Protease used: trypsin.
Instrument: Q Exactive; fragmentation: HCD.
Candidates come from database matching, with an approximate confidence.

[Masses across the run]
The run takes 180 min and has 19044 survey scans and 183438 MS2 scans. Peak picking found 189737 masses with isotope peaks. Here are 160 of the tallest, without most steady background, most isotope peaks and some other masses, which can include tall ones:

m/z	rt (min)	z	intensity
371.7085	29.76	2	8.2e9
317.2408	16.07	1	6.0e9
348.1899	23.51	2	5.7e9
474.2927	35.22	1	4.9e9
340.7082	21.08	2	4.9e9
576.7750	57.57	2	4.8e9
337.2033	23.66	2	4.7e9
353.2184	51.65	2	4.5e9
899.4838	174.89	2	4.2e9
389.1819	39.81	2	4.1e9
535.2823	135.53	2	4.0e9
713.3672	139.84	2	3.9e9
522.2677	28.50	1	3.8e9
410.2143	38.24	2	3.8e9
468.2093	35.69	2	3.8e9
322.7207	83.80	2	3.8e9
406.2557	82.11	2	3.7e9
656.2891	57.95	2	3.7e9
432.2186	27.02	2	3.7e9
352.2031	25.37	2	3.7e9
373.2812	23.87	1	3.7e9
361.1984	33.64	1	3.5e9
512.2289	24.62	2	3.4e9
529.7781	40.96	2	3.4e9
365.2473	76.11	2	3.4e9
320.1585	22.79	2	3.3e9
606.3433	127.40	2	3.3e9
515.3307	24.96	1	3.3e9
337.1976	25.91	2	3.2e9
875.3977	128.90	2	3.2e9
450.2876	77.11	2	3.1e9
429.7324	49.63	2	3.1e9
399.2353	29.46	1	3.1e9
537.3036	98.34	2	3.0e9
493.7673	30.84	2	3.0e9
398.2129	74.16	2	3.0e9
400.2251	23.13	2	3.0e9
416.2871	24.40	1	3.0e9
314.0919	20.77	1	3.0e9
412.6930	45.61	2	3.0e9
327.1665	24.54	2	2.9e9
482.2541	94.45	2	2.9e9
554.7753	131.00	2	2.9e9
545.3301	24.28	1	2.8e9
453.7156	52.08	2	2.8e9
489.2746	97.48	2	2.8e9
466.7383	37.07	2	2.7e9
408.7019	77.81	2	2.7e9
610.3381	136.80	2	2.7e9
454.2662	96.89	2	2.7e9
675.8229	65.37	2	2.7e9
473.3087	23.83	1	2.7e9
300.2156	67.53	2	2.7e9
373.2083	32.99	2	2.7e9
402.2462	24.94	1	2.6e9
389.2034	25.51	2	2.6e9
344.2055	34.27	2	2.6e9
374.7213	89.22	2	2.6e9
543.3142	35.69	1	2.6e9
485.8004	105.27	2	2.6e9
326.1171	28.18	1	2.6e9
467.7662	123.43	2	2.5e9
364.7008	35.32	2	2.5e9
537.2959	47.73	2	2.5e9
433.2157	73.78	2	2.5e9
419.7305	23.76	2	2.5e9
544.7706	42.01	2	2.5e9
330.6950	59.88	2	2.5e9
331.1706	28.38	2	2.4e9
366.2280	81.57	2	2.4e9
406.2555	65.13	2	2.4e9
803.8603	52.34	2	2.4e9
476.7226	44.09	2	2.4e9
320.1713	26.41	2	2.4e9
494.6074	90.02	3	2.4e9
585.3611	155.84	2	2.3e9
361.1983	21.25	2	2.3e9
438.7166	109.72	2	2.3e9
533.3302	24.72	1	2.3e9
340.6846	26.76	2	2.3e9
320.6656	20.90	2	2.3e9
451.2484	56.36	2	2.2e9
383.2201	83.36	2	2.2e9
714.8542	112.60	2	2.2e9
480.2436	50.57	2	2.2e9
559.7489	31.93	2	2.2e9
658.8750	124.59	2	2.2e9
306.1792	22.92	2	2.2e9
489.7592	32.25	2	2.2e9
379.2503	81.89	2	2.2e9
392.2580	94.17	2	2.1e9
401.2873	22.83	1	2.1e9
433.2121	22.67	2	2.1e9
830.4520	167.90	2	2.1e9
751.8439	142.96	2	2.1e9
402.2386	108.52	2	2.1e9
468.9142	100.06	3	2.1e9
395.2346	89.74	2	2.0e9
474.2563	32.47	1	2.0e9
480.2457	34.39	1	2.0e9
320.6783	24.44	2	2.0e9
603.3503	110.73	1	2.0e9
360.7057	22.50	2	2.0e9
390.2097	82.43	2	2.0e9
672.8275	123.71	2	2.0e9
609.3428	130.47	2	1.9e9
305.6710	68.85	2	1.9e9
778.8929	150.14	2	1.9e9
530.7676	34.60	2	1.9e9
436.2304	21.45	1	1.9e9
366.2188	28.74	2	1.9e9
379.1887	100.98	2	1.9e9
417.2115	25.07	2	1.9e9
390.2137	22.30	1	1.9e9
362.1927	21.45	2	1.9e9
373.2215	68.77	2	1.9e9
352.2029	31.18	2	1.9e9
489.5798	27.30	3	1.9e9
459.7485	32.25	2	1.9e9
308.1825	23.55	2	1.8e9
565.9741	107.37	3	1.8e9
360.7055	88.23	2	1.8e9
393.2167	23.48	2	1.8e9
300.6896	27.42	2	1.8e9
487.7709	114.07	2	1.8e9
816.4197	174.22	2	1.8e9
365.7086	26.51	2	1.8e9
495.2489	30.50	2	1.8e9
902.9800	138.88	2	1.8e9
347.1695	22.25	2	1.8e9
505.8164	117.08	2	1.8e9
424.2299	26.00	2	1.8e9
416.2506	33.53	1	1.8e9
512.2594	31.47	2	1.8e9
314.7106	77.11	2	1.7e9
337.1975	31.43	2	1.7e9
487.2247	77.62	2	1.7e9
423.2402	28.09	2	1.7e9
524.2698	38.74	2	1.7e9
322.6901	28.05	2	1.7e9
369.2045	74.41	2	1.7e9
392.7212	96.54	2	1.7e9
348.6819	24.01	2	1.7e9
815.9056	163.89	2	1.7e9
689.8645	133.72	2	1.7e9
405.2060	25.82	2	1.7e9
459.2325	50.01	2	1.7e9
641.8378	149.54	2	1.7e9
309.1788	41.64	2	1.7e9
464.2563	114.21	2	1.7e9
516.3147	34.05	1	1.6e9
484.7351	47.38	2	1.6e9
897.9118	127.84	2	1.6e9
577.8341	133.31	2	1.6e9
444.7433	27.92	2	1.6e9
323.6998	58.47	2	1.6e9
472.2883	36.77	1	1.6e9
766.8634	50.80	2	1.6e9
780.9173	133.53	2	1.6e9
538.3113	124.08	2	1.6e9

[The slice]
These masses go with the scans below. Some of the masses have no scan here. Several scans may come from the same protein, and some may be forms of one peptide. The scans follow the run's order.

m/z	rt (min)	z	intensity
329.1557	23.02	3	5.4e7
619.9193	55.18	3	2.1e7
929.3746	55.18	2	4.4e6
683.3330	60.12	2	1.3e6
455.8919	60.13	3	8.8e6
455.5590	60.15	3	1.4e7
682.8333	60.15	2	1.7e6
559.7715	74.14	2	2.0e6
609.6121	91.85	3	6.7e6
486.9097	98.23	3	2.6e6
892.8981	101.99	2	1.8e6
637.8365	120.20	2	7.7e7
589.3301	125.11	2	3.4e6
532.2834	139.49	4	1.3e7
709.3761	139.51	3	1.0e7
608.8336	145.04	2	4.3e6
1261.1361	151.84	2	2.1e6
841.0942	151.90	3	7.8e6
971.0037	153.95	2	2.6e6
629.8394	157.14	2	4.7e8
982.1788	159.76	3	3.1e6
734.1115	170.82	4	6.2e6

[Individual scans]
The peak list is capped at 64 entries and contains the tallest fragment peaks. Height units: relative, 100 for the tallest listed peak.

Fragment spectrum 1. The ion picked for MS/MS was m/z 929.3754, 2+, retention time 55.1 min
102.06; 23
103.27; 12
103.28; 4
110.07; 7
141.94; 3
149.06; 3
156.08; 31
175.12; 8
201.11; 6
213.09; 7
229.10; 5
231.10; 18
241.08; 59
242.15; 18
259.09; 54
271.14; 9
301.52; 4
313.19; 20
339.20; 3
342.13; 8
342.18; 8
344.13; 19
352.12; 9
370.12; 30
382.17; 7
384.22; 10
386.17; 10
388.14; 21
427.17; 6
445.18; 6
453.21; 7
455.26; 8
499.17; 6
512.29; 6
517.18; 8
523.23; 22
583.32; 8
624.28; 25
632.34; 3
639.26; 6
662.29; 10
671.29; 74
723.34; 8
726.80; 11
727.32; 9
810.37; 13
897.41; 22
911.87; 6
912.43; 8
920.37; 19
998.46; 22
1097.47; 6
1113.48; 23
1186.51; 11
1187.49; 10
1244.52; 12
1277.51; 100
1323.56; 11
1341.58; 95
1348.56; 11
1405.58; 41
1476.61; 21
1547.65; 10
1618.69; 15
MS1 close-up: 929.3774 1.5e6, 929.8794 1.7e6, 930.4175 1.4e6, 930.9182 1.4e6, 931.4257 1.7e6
What it could be:
* EEEEPMDTSSVTHTEH, confident, 99%
Fragment matches: 102.06 is a1, 110.07 is imm(H), 156.08 is y1, 201.11 is internal-PM-CO, 229.10 is internal-PM, 231.10 is a2, 241.08 is b2-H2O, 259.09 is b2, 344.13 is internal-PMD, 370.12 is b3-H2O, 386.17 is y3, 388.14 is b3, 445.18 is internal-PMDT, 499.17 is b4-H2O, 517.18 is b4, 523.23 is y4, 624.28 is y5, 662.29 is y12-H2O²⁺, 671.29 is y12²⁺, 723.34 is y6, 726.80 is y13-H2O²⁺, 810.37 is y7, 897.41 is y8, 920.37 is precursor-H2O²⁺, 998.46 is y9, 1113.48 is y10, 1244.52 is y11, 1323.56 is y12-H2O, 1341.58 is y12

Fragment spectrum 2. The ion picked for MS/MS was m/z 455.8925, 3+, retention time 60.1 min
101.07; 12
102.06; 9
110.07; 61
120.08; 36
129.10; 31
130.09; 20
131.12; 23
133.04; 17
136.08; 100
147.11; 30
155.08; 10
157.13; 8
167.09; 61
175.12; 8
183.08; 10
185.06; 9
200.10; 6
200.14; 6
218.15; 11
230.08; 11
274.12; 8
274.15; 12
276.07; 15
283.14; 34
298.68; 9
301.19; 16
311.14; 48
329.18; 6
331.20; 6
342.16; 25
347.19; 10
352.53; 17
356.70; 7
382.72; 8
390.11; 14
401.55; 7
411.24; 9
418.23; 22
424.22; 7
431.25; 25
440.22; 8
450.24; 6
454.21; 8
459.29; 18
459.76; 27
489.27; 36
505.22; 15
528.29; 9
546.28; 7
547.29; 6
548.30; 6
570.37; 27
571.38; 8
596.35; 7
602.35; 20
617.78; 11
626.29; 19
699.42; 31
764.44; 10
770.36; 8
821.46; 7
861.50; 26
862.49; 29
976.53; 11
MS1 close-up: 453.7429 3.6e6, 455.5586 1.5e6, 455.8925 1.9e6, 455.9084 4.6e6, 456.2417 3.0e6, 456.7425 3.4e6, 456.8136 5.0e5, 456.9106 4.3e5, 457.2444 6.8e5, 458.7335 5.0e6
What it could be:
* LC(+57.02)DNYEIRPGK with an M+1 precursor, confident, 99%
Fragment matches: 102.06 is imm(E), 129.10 is y1-H2O, 130.09 is y1-NH3, 133.04 is imm(C(cam)), 136.08 is imm(Y), 147.11 is y1, 274.12 is b2, 301.19 is y3, 390.11 is internal-C(+57.02)DN, 546.28 is y9²⁺, 570.37 is y5, 617.78 is y10-NH3²⁺, 626.29 is y10²⁺, 699.42 is y6, 862.49 is y7, 976.53 is y8

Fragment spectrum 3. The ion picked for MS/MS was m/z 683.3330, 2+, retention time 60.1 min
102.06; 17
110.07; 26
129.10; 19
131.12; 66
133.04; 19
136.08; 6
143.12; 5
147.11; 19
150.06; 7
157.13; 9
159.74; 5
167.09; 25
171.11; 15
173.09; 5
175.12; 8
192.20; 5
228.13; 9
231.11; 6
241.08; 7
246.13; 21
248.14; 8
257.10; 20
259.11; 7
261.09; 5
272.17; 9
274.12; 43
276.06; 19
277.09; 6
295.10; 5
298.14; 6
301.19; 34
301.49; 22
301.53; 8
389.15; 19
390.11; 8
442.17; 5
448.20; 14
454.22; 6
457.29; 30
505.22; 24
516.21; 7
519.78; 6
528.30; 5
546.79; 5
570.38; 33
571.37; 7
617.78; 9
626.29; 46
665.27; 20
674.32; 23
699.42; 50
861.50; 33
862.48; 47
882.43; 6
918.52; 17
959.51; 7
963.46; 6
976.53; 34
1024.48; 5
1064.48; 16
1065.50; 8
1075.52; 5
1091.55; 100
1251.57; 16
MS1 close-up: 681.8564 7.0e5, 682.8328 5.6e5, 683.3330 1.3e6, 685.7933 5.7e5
What it could be:
* LC(+57.02)DNYEIRPGK with an M+1 precursor, fairly confident, 90%
Fragment matches: 102.06 is imm(E), 129.10 is y1-H2O, 133.04 is imm(C(cam)), 136.08 is imm(Y), 147.11 is y1, 246.13 is a2, 274.12 is b2, 276.06 is internal-C(+57.02)D, 301.19 is y3, 389.15 is b3, 390.11 is internal-C(+57.02)DN, 457.29 is y4, 570.38 is y5, 617.78 is y10-NH3²⁺, 626.29 is y10²⁺, 674.32 is precursor-NH3²⁺, 699.42 is y6, 862.48 is y7, 959.51 is y8-NH3, 976.53 is y8, 1064.48 is b8, 1091.55 is y9, 1251.57 is y10

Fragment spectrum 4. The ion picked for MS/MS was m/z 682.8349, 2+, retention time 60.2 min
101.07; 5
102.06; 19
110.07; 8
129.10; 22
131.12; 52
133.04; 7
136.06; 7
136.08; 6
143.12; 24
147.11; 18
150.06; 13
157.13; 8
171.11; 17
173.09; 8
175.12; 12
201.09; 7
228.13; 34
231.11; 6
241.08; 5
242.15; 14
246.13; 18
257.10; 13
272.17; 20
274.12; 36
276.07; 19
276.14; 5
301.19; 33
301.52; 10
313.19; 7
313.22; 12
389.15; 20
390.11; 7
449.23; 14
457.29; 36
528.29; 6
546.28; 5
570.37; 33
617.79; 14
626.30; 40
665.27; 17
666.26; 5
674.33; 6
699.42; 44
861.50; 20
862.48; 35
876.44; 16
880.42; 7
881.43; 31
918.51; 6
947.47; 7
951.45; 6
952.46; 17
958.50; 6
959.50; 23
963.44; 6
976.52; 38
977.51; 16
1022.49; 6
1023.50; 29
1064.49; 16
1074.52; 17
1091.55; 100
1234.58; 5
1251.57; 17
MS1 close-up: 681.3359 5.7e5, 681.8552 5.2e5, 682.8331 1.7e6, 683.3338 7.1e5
What it could be:
* LC(+57.02)DNYEIRPGK, confident, 99%
Fragment matches: 102.06 is imm(E), 129.10 is y1-H2O, 133.04 is imm(C(cam)), 136.08 is imm(Y), 147.11 is y1, 246.13 is a2, 274.12 is b2, 276.07 is internal-C(+57.02)D, 301.19 is y3, 389.15 is b3, 390.11 is internal-C(+57.02)DN, 457.29 is y4, 546.28 is y9²⁺, 570.37 is y5, 617.79 is y10-NH3²⁺, 626.30 is y10²⁺, 666.26 is b5, 674.33 is precursor-NH3²⁺, 699.42 is y6, 862.48 is y7, 959.50 is y8-NH3, 976.52 is y8, 1064.49 is b8, 1074.52 is y9-NH3, 1091.55 is y9, 1251.57 is y10

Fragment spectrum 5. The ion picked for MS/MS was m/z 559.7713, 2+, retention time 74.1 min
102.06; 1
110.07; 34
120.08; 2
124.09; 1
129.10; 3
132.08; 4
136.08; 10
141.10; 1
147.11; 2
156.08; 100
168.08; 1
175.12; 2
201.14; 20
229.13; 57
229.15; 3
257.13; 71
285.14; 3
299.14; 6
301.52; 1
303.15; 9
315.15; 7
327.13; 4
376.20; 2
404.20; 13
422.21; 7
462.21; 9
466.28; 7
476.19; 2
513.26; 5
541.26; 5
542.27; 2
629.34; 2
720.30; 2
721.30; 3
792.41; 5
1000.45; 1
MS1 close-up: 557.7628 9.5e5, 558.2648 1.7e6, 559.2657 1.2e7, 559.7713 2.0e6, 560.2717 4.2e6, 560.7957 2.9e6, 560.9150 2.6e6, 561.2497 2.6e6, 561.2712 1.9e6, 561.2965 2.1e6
What it could be:
* YYYYPPPR, leaning, 70%
Fragment matches: 136.08 is imm(Y), 175.12 is y1, 299.14 is a2, 327.13 is b2, 466.28 is y4, 629.34 is y5, 792.41 is y6

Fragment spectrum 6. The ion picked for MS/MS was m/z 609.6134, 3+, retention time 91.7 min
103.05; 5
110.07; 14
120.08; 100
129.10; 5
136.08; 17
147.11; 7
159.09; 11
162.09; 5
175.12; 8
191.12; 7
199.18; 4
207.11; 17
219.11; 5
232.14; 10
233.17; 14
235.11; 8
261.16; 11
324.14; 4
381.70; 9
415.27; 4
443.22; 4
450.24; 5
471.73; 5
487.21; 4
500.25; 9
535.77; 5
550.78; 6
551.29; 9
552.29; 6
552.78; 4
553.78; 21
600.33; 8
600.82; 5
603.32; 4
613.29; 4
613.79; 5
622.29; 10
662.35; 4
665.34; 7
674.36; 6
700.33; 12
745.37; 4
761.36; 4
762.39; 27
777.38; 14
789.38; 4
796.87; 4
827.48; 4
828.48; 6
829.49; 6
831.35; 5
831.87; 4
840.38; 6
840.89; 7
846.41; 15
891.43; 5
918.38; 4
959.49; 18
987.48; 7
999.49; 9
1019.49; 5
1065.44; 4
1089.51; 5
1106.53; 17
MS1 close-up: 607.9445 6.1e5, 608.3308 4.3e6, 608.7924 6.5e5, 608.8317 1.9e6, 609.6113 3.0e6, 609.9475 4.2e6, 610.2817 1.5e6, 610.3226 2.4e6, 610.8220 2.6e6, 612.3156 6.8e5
What it could be:
* FSYWHSQEPNTFQR, confident, 99%
Fragment matches: 110.07 is imm(H), 120.08 is imm(F), 136.08 is imm(Y), 159.09 is imm(W), 175.12 is y1, 207.11 is a2, 235.11 is b2, 324.14 is internal-WH, 381.70 is y6²⁺, 450.24 is y3, 487.21 is internal-YWH, 551.29 is y4, 613.29 is y10-H2O²⁺, 613.79 is y10-NH3²⁺, 622.29 is y10²⁺, 665.34 is y5, 762.39 is y6, 796.87 is y12²⁺, 831.87 is y13-NH3²⁺, 840.38 is y13²⁺, 840.89 is y13²⁺+i, 891.43 is y7, 918.38 is b7-H2O, 1019.49 is y8, 1065.44 is b8, 1089.51 is y9-NH3, 1106.53 is y9

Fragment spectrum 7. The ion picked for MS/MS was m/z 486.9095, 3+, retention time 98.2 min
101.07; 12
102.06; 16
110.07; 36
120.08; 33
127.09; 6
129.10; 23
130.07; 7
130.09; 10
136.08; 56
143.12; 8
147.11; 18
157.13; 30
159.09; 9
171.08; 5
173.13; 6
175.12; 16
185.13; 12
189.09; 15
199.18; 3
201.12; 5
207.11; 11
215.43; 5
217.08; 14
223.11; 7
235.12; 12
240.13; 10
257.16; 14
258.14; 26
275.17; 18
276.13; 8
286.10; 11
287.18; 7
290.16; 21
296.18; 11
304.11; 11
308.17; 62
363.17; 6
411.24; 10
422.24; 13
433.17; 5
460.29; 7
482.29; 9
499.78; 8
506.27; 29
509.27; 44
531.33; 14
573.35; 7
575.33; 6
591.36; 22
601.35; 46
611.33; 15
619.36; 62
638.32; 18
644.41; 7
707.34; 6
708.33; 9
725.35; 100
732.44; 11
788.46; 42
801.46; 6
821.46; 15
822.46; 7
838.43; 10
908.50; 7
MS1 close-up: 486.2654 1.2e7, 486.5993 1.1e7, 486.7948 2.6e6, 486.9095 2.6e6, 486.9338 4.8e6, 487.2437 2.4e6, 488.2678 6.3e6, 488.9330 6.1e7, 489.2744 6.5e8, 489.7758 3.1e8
What it could be:
* YSNWSPIEAVHR, fairly confident, 85%
Fragment matches: 102.06 is imm(E), 110.07 is imm(H), 136.08 is imm(Y), 159.09 is imm(W), 175.12 is y1, 223.11 is a2, 482.29 is y4, 611.33 is y5, 821.46 is y7, 908.50 is y8

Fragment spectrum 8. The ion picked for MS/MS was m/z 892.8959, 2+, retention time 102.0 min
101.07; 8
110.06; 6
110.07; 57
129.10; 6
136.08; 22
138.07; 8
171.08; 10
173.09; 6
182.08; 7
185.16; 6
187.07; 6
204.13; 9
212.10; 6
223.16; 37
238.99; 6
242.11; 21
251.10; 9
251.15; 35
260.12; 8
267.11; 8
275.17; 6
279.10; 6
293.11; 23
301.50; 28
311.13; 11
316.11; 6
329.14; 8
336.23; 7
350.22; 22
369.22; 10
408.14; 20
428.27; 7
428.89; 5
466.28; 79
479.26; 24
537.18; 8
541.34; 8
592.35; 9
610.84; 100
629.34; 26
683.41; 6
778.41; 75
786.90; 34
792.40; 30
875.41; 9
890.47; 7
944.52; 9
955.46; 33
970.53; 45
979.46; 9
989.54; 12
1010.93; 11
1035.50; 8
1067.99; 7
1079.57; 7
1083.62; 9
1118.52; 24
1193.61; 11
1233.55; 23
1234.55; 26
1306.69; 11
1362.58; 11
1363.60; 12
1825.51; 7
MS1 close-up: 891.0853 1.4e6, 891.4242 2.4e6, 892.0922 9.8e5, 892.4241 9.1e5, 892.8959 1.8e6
What it could be:
* STAYEDYYYYPPPR, confident, 99%
Fragment matches: 136.08 is imm(Y), 171.08 is b2-H2O, 242.11 is b3-H2O, 260.12 is b3, 369.22 is y3, 408.14 is internal-YED, 466.28 is y4, 629.34 is y5, 792.40 is y6, 955.46 is y7, 1118.52 is y8, 1233.55 is y9, 1234.55 is y9+i, 1362.58 is y10

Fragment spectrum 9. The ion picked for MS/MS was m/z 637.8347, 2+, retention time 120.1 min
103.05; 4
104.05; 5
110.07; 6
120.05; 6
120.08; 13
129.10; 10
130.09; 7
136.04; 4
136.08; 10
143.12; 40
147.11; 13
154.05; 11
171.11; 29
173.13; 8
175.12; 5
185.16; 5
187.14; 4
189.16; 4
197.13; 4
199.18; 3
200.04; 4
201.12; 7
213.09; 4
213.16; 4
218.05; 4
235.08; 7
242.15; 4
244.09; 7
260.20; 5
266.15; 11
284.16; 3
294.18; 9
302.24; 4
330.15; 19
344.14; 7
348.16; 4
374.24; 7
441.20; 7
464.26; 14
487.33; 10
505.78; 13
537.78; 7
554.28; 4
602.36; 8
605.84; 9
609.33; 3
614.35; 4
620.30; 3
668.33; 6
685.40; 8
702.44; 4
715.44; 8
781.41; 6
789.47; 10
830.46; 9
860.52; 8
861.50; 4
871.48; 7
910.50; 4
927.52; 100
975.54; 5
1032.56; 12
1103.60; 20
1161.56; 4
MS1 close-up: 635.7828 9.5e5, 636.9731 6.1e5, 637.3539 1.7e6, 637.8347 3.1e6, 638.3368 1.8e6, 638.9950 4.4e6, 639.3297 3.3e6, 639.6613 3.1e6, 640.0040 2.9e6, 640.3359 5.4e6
What it could be: no peptide assigned

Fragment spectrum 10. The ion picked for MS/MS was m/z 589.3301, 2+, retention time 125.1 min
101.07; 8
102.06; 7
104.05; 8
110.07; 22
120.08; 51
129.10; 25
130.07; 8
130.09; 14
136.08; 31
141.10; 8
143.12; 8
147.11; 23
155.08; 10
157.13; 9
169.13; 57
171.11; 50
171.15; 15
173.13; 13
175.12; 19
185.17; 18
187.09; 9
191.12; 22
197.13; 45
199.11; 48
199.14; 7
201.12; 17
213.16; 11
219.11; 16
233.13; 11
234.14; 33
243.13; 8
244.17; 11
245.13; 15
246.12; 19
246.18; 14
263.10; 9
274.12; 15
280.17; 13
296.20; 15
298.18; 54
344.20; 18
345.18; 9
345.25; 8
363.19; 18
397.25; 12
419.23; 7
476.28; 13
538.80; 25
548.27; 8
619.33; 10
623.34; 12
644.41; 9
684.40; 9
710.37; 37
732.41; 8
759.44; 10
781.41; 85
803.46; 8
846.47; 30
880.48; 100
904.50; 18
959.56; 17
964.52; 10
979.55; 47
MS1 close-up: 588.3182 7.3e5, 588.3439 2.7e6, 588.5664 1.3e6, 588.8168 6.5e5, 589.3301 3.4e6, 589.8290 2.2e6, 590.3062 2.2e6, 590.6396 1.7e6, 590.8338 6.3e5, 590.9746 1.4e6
What it could be:
* TPVVASFLESK, fairly confident, 90%
Fragment matches: 102.06 is imm(E), 120.08 is imm(F), 129.10 is y1-H2O, 130.09 is y1-NH3, 147.11 is y1, 169.13 is internal-PV-CO, 171.11 is a2, 171.15 is internal-VV-CO, 197.13 is internal-PV, 199.11 is b2, 199.14 is internal-VV, 234.14 is y2, 243.13 is internal-LE, 280.17 is b3-H2O, 296.20 is internal-PVV, 298.18 is b3, 345.18 is y3-H2O, 363.19 is y3, 397.25 is b4, 419.23 is internal-ASFL, 476.28 is y4, 538.80 is y10²⁺, 623.34 is y5, 710.37 is y6, 781.41 is y7, 880.48 is y8, 979.55 is y9

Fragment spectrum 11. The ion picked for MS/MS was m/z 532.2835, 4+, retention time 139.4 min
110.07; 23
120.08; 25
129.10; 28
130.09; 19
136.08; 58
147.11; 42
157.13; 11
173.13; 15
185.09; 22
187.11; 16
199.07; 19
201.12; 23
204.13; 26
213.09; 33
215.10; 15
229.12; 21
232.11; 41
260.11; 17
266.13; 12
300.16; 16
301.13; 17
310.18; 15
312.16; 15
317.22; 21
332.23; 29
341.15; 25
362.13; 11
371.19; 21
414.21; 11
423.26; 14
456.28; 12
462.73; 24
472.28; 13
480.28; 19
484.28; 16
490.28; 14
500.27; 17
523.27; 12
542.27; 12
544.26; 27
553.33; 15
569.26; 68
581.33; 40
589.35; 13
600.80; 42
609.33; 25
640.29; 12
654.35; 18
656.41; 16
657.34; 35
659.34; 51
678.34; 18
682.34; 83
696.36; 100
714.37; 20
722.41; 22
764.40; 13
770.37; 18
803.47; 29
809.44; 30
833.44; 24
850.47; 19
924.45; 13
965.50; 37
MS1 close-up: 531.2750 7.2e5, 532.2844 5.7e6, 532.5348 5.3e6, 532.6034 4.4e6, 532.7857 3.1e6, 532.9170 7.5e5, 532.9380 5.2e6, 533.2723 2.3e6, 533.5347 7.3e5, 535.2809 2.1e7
What it could be:
* VTEGLVDVILYHQPDDK(+57.02)K, leaning, 75%
Fragment matches: 110.07 is imm(H), 129.10 is y1-H2O, 130.09 is y1-NH3, 136.08 is imm(Y), 147.11 is y1, 173.13 is a2, 201.12 is b2, 300.16 is internal-EGL, 312.16 is b3-H2O, 332.23 is y2, 341.15 is internal-QPD, 414.21 is internal-LYH, 462.73 is y7²⁺, 472.28 is a5, 500.27 is b5, 542.27 is internal-LYHQ, 544.26 is y8²⁺, 581.33 is b6-H2O, 600.80 is y9²⁺, 657.34 is y10²⁺, 659.34 is y5, 696.36 is b7-H2O, 714.37 is b7, 764.40 is y12²⁺, 770.37 is y6-NH3, 924.45 is y7

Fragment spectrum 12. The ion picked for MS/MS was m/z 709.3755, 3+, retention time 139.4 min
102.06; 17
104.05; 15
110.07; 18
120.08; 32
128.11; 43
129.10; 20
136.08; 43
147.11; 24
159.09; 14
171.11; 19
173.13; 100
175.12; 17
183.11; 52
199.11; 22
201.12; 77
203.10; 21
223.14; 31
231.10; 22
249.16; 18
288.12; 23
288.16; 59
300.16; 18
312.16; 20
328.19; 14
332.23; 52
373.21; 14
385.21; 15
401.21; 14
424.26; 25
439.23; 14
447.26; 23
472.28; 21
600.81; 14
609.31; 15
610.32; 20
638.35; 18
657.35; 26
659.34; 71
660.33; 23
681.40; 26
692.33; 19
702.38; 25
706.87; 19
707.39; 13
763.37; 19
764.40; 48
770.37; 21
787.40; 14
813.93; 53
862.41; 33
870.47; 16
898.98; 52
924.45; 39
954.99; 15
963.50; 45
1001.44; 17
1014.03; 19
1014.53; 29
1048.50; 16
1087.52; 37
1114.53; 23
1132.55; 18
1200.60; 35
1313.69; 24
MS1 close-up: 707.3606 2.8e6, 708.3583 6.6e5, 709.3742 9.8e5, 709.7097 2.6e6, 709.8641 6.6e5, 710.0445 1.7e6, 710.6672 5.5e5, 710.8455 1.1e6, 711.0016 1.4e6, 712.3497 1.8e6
What it could be:
* VTEGLVDVILYHQPDDK(+57.02)K, fairly confident, 90%
Fragment matches: 102.06 is imm(E), 110.07 is imm(H), 129.10 is y1-H2O, 136.08 is imm(Y), 147.11 is y1, 171.11 is internal-GL, 173.13 is a2, 183.11 is b2-H2O, 201.12 is b2, 203.10 is internal-TE-CO, 231.10 is internal-TE, 288.12 is internal-TEG, 300.16 is internal-EGL, 312.16 is b3-H2O, 328.19 is internal-LVD, 332.23 is y2, 385.21 is internal-GLVD, 401.21 is internal-TEGL, 447.26 is y3, 600.81 is y9²⁺, 657.35 is y10²⁺, 659.34 is y5, 706.87 is y11²⁺, 764.40 is y12²⁺, 770.37 is y6-NH3, 787.40 is y6, 813.93 is y13²⁺, 870.47 is y14²⁺, 898.98 is y15²⁺, 924.45 is y7, 954.99 is y16-NH3²⁺, 963.50 is y16²⁺, 1014.03 is y17²⁺, 1014.53 is y17²⁺+i, 1087.52 is y8, 1200.60 is y9, 1313.69 is y10

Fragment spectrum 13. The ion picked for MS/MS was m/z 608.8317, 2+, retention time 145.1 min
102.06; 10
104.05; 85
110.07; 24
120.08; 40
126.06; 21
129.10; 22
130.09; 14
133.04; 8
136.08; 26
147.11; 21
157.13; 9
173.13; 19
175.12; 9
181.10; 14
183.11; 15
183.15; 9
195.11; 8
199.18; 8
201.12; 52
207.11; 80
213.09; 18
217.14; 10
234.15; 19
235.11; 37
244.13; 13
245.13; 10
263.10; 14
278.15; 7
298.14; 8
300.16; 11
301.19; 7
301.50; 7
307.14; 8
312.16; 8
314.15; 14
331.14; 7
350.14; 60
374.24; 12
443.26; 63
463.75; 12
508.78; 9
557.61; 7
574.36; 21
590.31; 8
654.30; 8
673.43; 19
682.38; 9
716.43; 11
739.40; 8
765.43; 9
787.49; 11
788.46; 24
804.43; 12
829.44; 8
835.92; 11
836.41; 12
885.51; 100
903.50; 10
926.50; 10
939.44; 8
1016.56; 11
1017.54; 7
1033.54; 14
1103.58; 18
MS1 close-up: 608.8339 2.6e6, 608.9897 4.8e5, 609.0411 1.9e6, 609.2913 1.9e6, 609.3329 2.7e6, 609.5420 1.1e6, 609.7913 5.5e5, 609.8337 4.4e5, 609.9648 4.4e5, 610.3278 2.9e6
What it could be:
* ISMPDVSLNLK, confident, 99%
Fragment matches: 104.05 is imm(M), 129.10 is y1-H2O, 130.09 is y1-NH3, 147.11 is y1, 173.13 is a2, 183.11 is b2-H2O, 201.12 is b2, 213.09 is internal-PD, 312.16 is internal-PDV, 314.15 is b3-H2O, 374.24 is y3, 443.26 is y8²⁺, 508.78 is y9²⁺, 574.36 is y5, 673.43 is y6, 788.46 is y7, 885.51 is y8, 1016.56 is y9, 1103.58 is y10

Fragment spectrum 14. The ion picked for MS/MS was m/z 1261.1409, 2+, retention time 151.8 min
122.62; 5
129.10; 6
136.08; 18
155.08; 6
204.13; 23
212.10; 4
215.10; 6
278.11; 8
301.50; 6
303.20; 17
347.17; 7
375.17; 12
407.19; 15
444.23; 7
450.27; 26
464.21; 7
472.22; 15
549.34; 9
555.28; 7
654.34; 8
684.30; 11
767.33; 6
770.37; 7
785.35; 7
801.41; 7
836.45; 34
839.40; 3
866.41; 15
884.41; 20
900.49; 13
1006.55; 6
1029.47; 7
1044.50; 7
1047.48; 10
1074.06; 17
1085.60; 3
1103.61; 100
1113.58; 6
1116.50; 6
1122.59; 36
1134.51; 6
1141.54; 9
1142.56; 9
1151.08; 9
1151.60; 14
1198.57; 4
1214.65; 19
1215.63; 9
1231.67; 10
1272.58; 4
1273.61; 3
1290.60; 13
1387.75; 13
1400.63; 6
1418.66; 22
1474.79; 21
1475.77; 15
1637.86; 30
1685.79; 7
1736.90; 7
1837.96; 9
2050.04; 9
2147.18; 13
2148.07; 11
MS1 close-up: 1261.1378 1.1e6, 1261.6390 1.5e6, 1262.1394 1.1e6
What it could be:
* YGGPPPDTVYSGVQPGIGTEVFVGK, fairly confident, 90%
Fragment matches: 129.10 is y1-H2O, 136.08 is imm(Y), 155.08 is internal-GP, 204.13 is y2, 212.10 is internal-GGP, 278.11 is b3, 303.20 is y3, 347.17 is a4, 375.17 is b4, 407.19 is internal-PPPD, 444.23 is a5, 450.27 is y4, 472.22 is b5, 549.34 is y5, 555.28 is internal-PGIGTE, 684.30 is b7, 767.33 is b8-H2O, 785.35 is b8, 836.45 is y8, 866.41 is b9-H2O, 884.41 is b9, 1006.55 is y10, 1029.47 is b10-H2O, 1047.48 is b10, 1074.06 is y21²⁺, 1085.60 is y11-H2O, 1103.61 is y11, 1113.58 is y22-H2O²⁺, 1116.50 is b11-H2O, 1122.59 is y22²⁺, 1134.51 is b11, 1142.56 is y23-NH3²⁺, 1151.08 is y23²⁺, 1214.65 is y12-NH3, 1231.67 is y12, 1272.58 is b13-H2O, 1290.60 is b13, 1387.75 is y14, 1400.63 is b14-H2O, 1418.66 is b14, 1474.79 is y15, 1637.86 is y16, 1685.79 is b17, 1736.90 is y17, 1837.96 is y18, 2050.04 is y20

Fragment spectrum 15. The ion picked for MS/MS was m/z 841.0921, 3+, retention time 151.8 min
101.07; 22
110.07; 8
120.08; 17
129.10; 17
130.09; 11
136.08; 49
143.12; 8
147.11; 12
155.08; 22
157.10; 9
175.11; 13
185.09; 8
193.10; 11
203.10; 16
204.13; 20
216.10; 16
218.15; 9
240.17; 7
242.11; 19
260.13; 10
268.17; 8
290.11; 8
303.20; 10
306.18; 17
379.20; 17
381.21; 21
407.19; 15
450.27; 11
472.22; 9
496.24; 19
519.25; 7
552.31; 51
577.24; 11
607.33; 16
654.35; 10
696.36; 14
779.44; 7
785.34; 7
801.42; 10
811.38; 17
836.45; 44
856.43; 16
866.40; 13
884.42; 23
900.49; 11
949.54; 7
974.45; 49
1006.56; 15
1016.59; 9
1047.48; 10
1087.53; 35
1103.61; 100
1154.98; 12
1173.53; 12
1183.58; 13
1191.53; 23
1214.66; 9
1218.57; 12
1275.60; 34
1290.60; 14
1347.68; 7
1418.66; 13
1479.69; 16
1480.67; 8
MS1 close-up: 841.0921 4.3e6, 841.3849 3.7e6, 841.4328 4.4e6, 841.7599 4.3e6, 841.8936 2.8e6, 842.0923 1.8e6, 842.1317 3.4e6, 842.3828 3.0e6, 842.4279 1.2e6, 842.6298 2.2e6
Same neutral mass as scan 14, in a different charge state and at about the same time. Recurring here: scan 14's b13, b14, y2, y3, y4, y8, y10 and y11.
What it could be:
* YGGPPPDTVYSGVQPGIGTEVFVGK, confident, 99%
Fragment matches: 101.07 is imm(Q), 120.08 is imm(F), 129.10 is y1-H2O, 130.09 is y1-NH3, 136.08 is imm(Y), 147.11 is y1, 155.08 is internal-GP, 157.10 is internal-GV, 193.10 is a2, 204.13 is y2, 268.17 is internal-PGI, 303.20 is y3, 381.21 is y7-H2O²⁺, 407.19 is internal-PPPD, 450.27 is y4, 472.22 is b5, 552.31 is y11²⁺, 607.33 is y12-H2O²⁺, 779.44 is y7, 785.34 is b8, 836.45 is y8, 856.43 is a9, 866.40 is b9-H2O, 884.42 is b9, 949.54 is y9, 1006.56 is y10, 1047.48 is b10, 1103.61 is y11, 1173.53 is b12-H2O, 1191.53 is b12, 1214.66 is y12-NH3, 1290.60 is b13, 1418.66 is b14

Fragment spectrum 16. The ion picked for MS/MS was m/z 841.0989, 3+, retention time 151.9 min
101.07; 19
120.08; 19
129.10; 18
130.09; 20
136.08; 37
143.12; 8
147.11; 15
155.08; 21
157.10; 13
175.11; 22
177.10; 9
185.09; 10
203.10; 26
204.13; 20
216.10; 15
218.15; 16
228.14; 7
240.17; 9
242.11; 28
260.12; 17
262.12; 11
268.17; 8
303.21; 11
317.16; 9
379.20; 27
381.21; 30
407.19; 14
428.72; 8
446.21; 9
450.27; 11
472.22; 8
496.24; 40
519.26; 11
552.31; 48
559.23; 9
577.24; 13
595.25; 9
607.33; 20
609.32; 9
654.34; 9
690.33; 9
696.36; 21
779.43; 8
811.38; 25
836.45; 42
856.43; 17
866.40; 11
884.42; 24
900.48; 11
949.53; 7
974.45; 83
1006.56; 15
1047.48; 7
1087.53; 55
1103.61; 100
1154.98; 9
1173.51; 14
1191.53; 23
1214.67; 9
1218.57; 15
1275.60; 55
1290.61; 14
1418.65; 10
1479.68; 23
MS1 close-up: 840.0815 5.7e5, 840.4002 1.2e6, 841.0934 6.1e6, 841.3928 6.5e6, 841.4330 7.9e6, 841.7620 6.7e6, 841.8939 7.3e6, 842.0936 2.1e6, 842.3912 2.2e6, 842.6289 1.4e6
Same neutral mass as scan 14, at another charge and at about the same time. Recurring here: that scan's b13, b14, y2, y3, y4, y8, y10 and y11.
What it could be:
* YGGPPPDTVYSGVQPGIGTEVFVGK, fairly confident, 90%
Fragment matches: 101.07 is imm(Q), 120.08 is imm(F), 129.10 is y1-H2O, 130.09 is y1-NH3, 136.08 is imm(Y), 147.11 is y1, 155.08 is internal-GP, 157.10 is internal-GV, 204.13 is y2, 228.14 is internal-VQ, 268.17 is internal-PGI, 303.21 is y3, 381.21 is y7-H2O²⁺, 407.19 is internal-PPPD, 450.27 is y4, 472.22 is b5, 552.31 is y11²⁺, 607.33 is y12-H2O²⁺, 779.43 is y7, 836.45 is y8, 856.43 is a9, 866.40 is b9-H2O, 884.42 is b9, 949.53 is y9, 1006.56 is y10, 1047.48 is b10, 1103.61 is y11, 1173.51 is b12-H2O, 1191.53 is b12, 1290.61 is b13, 1418.65 is b14

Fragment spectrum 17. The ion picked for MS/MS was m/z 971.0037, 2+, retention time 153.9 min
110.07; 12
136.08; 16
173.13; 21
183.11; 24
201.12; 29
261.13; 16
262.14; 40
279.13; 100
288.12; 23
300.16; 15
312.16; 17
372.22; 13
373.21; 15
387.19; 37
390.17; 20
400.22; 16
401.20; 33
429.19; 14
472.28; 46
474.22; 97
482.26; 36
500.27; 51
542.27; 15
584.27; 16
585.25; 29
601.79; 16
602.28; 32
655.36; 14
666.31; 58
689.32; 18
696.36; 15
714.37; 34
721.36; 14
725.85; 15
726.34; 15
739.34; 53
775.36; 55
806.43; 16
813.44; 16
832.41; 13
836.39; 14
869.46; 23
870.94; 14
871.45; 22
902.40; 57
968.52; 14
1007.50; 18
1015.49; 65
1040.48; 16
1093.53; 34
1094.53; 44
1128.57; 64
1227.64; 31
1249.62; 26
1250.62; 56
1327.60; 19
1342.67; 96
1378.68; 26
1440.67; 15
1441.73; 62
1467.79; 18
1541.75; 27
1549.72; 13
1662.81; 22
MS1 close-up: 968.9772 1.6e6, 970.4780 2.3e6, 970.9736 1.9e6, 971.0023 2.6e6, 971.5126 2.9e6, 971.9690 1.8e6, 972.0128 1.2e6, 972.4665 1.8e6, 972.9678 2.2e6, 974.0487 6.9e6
Relative to scan 12, this peptide measures about 185.11 Da lighter. The peaks in common include scan 12's b2. Shifted by that mass: scan 12's y3 to 262.14 (y2 here), y5 to 474.22 (y4 here), y6 to 602.28 (y5 here), y7 to 739.34 (y6 here), y8 to 902.40 (y7 here).
What it could be:
* VTEGLVDVILYHQPDDK, confident, 99%
Fragment matches: 110.07 is imm(H), 136.08 is imm(Y), 173.13 is a2, 183.11 is b2-H2O, 201.12 is b2, 262.14 is y2, 288.12 is internal-TEG, 300.16 is internal-EGL, 312.16 is b3-H2O, 387.19 is b4, 401.20 is internal-TEGL, 429.19 is internal-YHQ, 472.28 is a5, 474.22 is y4, 482.26 is b5-H2O, 500.27 is b5, 542.27 is internal-LYHQ, 584.27 is y5-H2O, 585.25 is y5-NH3, 602.28 is y5, 696.36 is b7-H2O, 714.37 is b7, 721.36 is y12²⁺, 739.34 is y6, 806.43 is y14²⁺, 813.44 is b8, 870.94 is y15²⁺, 871.45 is y15²⁺+i, 902.40 is y7, 1015.49 is y8, 1128.57 is y9, 1227.64 is y10, 1342.67 is y11, 1441.73 is y12, 1467.79 is b13
Probable second peptide in the scan: AASGLYQGVSGLFGEDNVR/2 at m/z 970.48, with 400.22 is b5, 689.32 is y6, 836.39 is y7, 1093.53 is y10, 1249.62 is y12

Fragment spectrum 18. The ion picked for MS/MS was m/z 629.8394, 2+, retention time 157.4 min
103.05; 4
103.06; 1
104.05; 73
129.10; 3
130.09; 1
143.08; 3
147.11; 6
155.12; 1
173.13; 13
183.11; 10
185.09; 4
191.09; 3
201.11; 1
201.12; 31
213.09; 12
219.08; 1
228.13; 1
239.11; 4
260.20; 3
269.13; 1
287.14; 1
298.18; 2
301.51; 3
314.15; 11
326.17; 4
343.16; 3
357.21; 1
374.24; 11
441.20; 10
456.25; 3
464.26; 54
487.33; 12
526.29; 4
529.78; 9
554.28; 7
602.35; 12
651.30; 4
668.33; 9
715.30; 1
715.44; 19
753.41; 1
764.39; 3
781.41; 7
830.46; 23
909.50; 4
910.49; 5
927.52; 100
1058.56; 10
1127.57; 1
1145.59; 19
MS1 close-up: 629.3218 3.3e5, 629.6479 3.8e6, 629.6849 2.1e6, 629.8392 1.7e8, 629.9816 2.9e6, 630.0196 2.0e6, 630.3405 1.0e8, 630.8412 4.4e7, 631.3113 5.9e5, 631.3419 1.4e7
What it could be: no confident match

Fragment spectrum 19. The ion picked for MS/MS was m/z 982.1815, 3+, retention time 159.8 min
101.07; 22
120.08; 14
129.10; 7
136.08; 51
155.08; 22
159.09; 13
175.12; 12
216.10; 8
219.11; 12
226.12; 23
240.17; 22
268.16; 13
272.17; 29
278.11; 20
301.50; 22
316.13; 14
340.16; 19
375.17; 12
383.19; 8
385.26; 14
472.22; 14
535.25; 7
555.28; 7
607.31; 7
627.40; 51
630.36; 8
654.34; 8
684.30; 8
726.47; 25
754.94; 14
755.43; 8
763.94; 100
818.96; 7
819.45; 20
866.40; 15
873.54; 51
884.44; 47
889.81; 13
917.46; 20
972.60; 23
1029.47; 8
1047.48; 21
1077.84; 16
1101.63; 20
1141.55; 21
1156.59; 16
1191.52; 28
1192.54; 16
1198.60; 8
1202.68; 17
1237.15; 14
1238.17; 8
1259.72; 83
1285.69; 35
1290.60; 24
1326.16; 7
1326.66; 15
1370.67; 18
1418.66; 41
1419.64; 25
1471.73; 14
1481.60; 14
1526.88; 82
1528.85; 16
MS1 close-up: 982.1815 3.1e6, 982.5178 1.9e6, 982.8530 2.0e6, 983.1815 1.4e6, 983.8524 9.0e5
Relative to scan 16, this peptide measures about 423.25 Da heavier. Shared peaks include scan 16's b5, b10, b12, b13 and b14. Moved by the same mass: scan 16's y2 to 627.40 (y5 here), y3 to 726.47 (y6 here), y4 to 873.54 (y7 here), y7 to 1202.68 (y10 here), y8 to 1259.72 (y11 here).
What it could be:
* YGGPPPDTVYSGVQPGIGTEVFVGK(+57.02)IPR, leaning, 75%
Fragment matches: 101.07 is imm(Q), 120.08 is imm(F), 136.08 is imm(Y), 155.08 is internal-GP, 175.12 is y1, 226.12 is internal-QP, 268.16 is internal-PGI, 272.17 is y2, 278.11 is b3, 375.17 is b4, 385.26 is y3, 472.22 is b5, 555.28 is internal-PGIGTE, 607.31 is internal-PPPDTV, 627.40 is y5, 630.36 is y11²⁺, 684.30 is b7, 726.47 is y6, 754.94 is y14-H2O²⁺, 755.43 is y14-NH3²⁺, 763.94 is y14²⁺, 818.96 is y15-H2O²⁺, 819.45 is y15-NH3²⁺, 866.40 is b9-H2O, 873.54 is y7, 889.81 is y25³⁺, 972.60 is y8, 1029.47 is b10-H2O, 1047.48 is b10, 1101.63 is y9, 1191.52 is b12, 1202.68 is y10, 1237.15 is y23²⁺, 1259.72 is y11, 1285.69 is y24²⁺, 1290.60 is b13, 1418.66 is b14, 1526.88 is y14

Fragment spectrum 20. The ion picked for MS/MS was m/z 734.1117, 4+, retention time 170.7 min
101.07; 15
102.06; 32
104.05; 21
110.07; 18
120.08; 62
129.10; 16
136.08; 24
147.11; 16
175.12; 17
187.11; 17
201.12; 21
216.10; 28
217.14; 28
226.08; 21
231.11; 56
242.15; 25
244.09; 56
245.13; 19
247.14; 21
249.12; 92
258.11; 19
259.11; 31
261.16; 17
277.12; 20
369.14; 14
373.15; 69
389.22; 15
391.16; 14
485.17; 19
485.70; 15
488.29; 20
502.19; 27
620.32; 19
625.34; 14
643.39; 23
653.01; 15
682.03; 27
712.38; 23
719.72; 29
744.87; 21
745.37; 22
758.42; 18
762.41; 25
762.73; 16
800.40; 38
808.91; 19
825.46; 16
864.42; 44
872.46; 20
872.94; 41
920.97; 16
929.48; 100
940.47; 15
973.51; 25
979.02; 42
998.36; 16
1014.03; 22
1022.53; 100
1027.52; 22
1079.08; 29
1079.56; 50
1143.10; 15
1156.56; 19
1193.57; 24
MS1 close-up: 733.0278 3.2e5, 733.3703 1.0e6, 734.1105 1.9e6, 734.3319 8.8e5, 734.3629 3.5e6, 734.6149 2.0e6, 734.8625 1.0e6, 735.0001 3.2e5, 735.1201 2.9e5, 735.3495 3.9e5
What it could be:
* EFNEEGALSVLQQFK(+57.02)ESDLSHVQNK, leaning, 70%
Fragment matches: 101.07 is imm(Q), 102.06 is a1, 110.07 is imm(H), 120.08 is imm(F), 129.10 is y1-H2O, 147.11 is y1, 187.11 is internal-SV, 201.12 is internal-LS, 216.10 is internal-NE-CO, 226.08 is internal-NE-H2O, 242.15 is internal-LQ, 244.09 is internal-NE, 249.12 is a2, 258.11 is internal-EGA, 259.11 is b2-H2O, 261.16 is y2, 277.12 is b2, 373.15 is b3-H2O, 389.22 is y3, 391.16 is b3, 488.29 is y4, 502.19 is b4-H2O, 625.34 is y5, 653.01 is y16³⁺, 682.03 is y17³⁺, 712.38 is y6, 719.72 is y18³⁺, 744.87 is y12²⁺, 745.37 is y12²⁺+i, 762.41 is y20³⁺, 800.40 is y13-NH3²⁺, 808.91 is y13²⁺, 825.46 is y7, 864.42 is y14-NH3²⁺, 872.94 is y14²⁺, 920.97 is y15-NH3²⁺, 929.48 is y15²⁺, 979.02 is y16²⁺, 1014.03 is y17-NH3²⁺, 1022.53 is y17²⁺, 1027.52 is y9, 1079.08 is y18²⁺, 1143.10 is y20²⁺, 1156.56 is y10

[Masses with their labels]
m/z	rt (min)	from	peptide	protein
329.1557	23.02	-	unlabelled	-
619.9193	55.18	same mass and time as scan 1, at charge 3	EEEEPMDTSSVTHTEH	HNRNPR
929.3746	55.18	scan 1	EEEEPMDTSSVTHTEH	HNRNPR
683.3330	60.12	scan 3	LC(+57.02)DNYEIRPGK with an M+1 precursor	HNRNPR
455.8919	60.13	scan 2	LC(+57.02)DNYEIRPGK with an M+1 precursor	HNRNPR
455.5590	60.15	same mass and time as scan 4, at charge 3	LC(+57.02)DNYEIRPGK	HNRNPR
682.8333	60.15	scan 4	LC(+57.02)DNYEIRPGK	HNRNPR
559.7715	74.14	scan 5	YYYYPPPR (uncertain)	HNRNPR, if the peptide is right
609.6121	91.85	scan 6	FSYWHSQEPNTFQR	PLA2R1
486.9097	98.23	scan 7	YSNWSPIEAVHR	PLA2R1
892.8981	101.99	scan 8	STAYEDYYYYPPPR	HNRNPR
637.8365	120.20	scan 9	unlabelled	-
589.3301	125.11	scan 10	TPVVASFLESK	PLA2R1
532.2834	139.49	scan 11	VTEGLVDVILYHQPDDK(+57.02)K (uncertain)	HNRNPR, if the peptide is right
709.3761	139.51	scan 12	VTEGLVDVILYHQPDDK(+57.02)K	HNRNPR
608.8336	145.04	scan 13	ISMPDVSLNLK	Ahnak
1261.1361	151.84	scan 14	YGGPPPDTVYSGVQPGIGTEVFVGK	HNRNPR
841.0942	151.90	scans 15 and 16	YGGPPPDTVYSGVQPGIGTEVFVGK	HNRNPR
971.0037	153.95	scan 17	VTEGLVDVILYHQPDDK	HNRNPR
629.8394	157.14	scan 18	unlabelled	-
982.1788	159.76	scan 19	YGGPPPDTVYSGVQPGIGTEVFVGK(+57.02)IPR (uncertain)	HNRNPR, if the peptide is right
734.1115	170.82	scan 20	EFNEEGALSVLQQFK(+57.02)ESDLSHVQNK (uncertain)	HNRNPR, if the peptide is right

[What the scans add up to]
- Scans 1, 2, 3, 4, 8, 12, 14, 15, 16 and 17: 6 peptides of Heterogeneous nuclear ribonucleoprotein R (HNRNPR, A0A8V0YGA1). These scans cover residues 49-64, 182-206, 260-270, 304-321 and 463-476 of its 668 residues. Scans 5, 11, 19 and 20 may belong here too.
- Scans 6, 7 and 10: 3 peptides of Secretory phospholipase A2 receptor (PLA2R1, A0A8V0ZHQ7). These scans cover residues 454-467, 752-762 and 1039-1050 of its 1459 residues.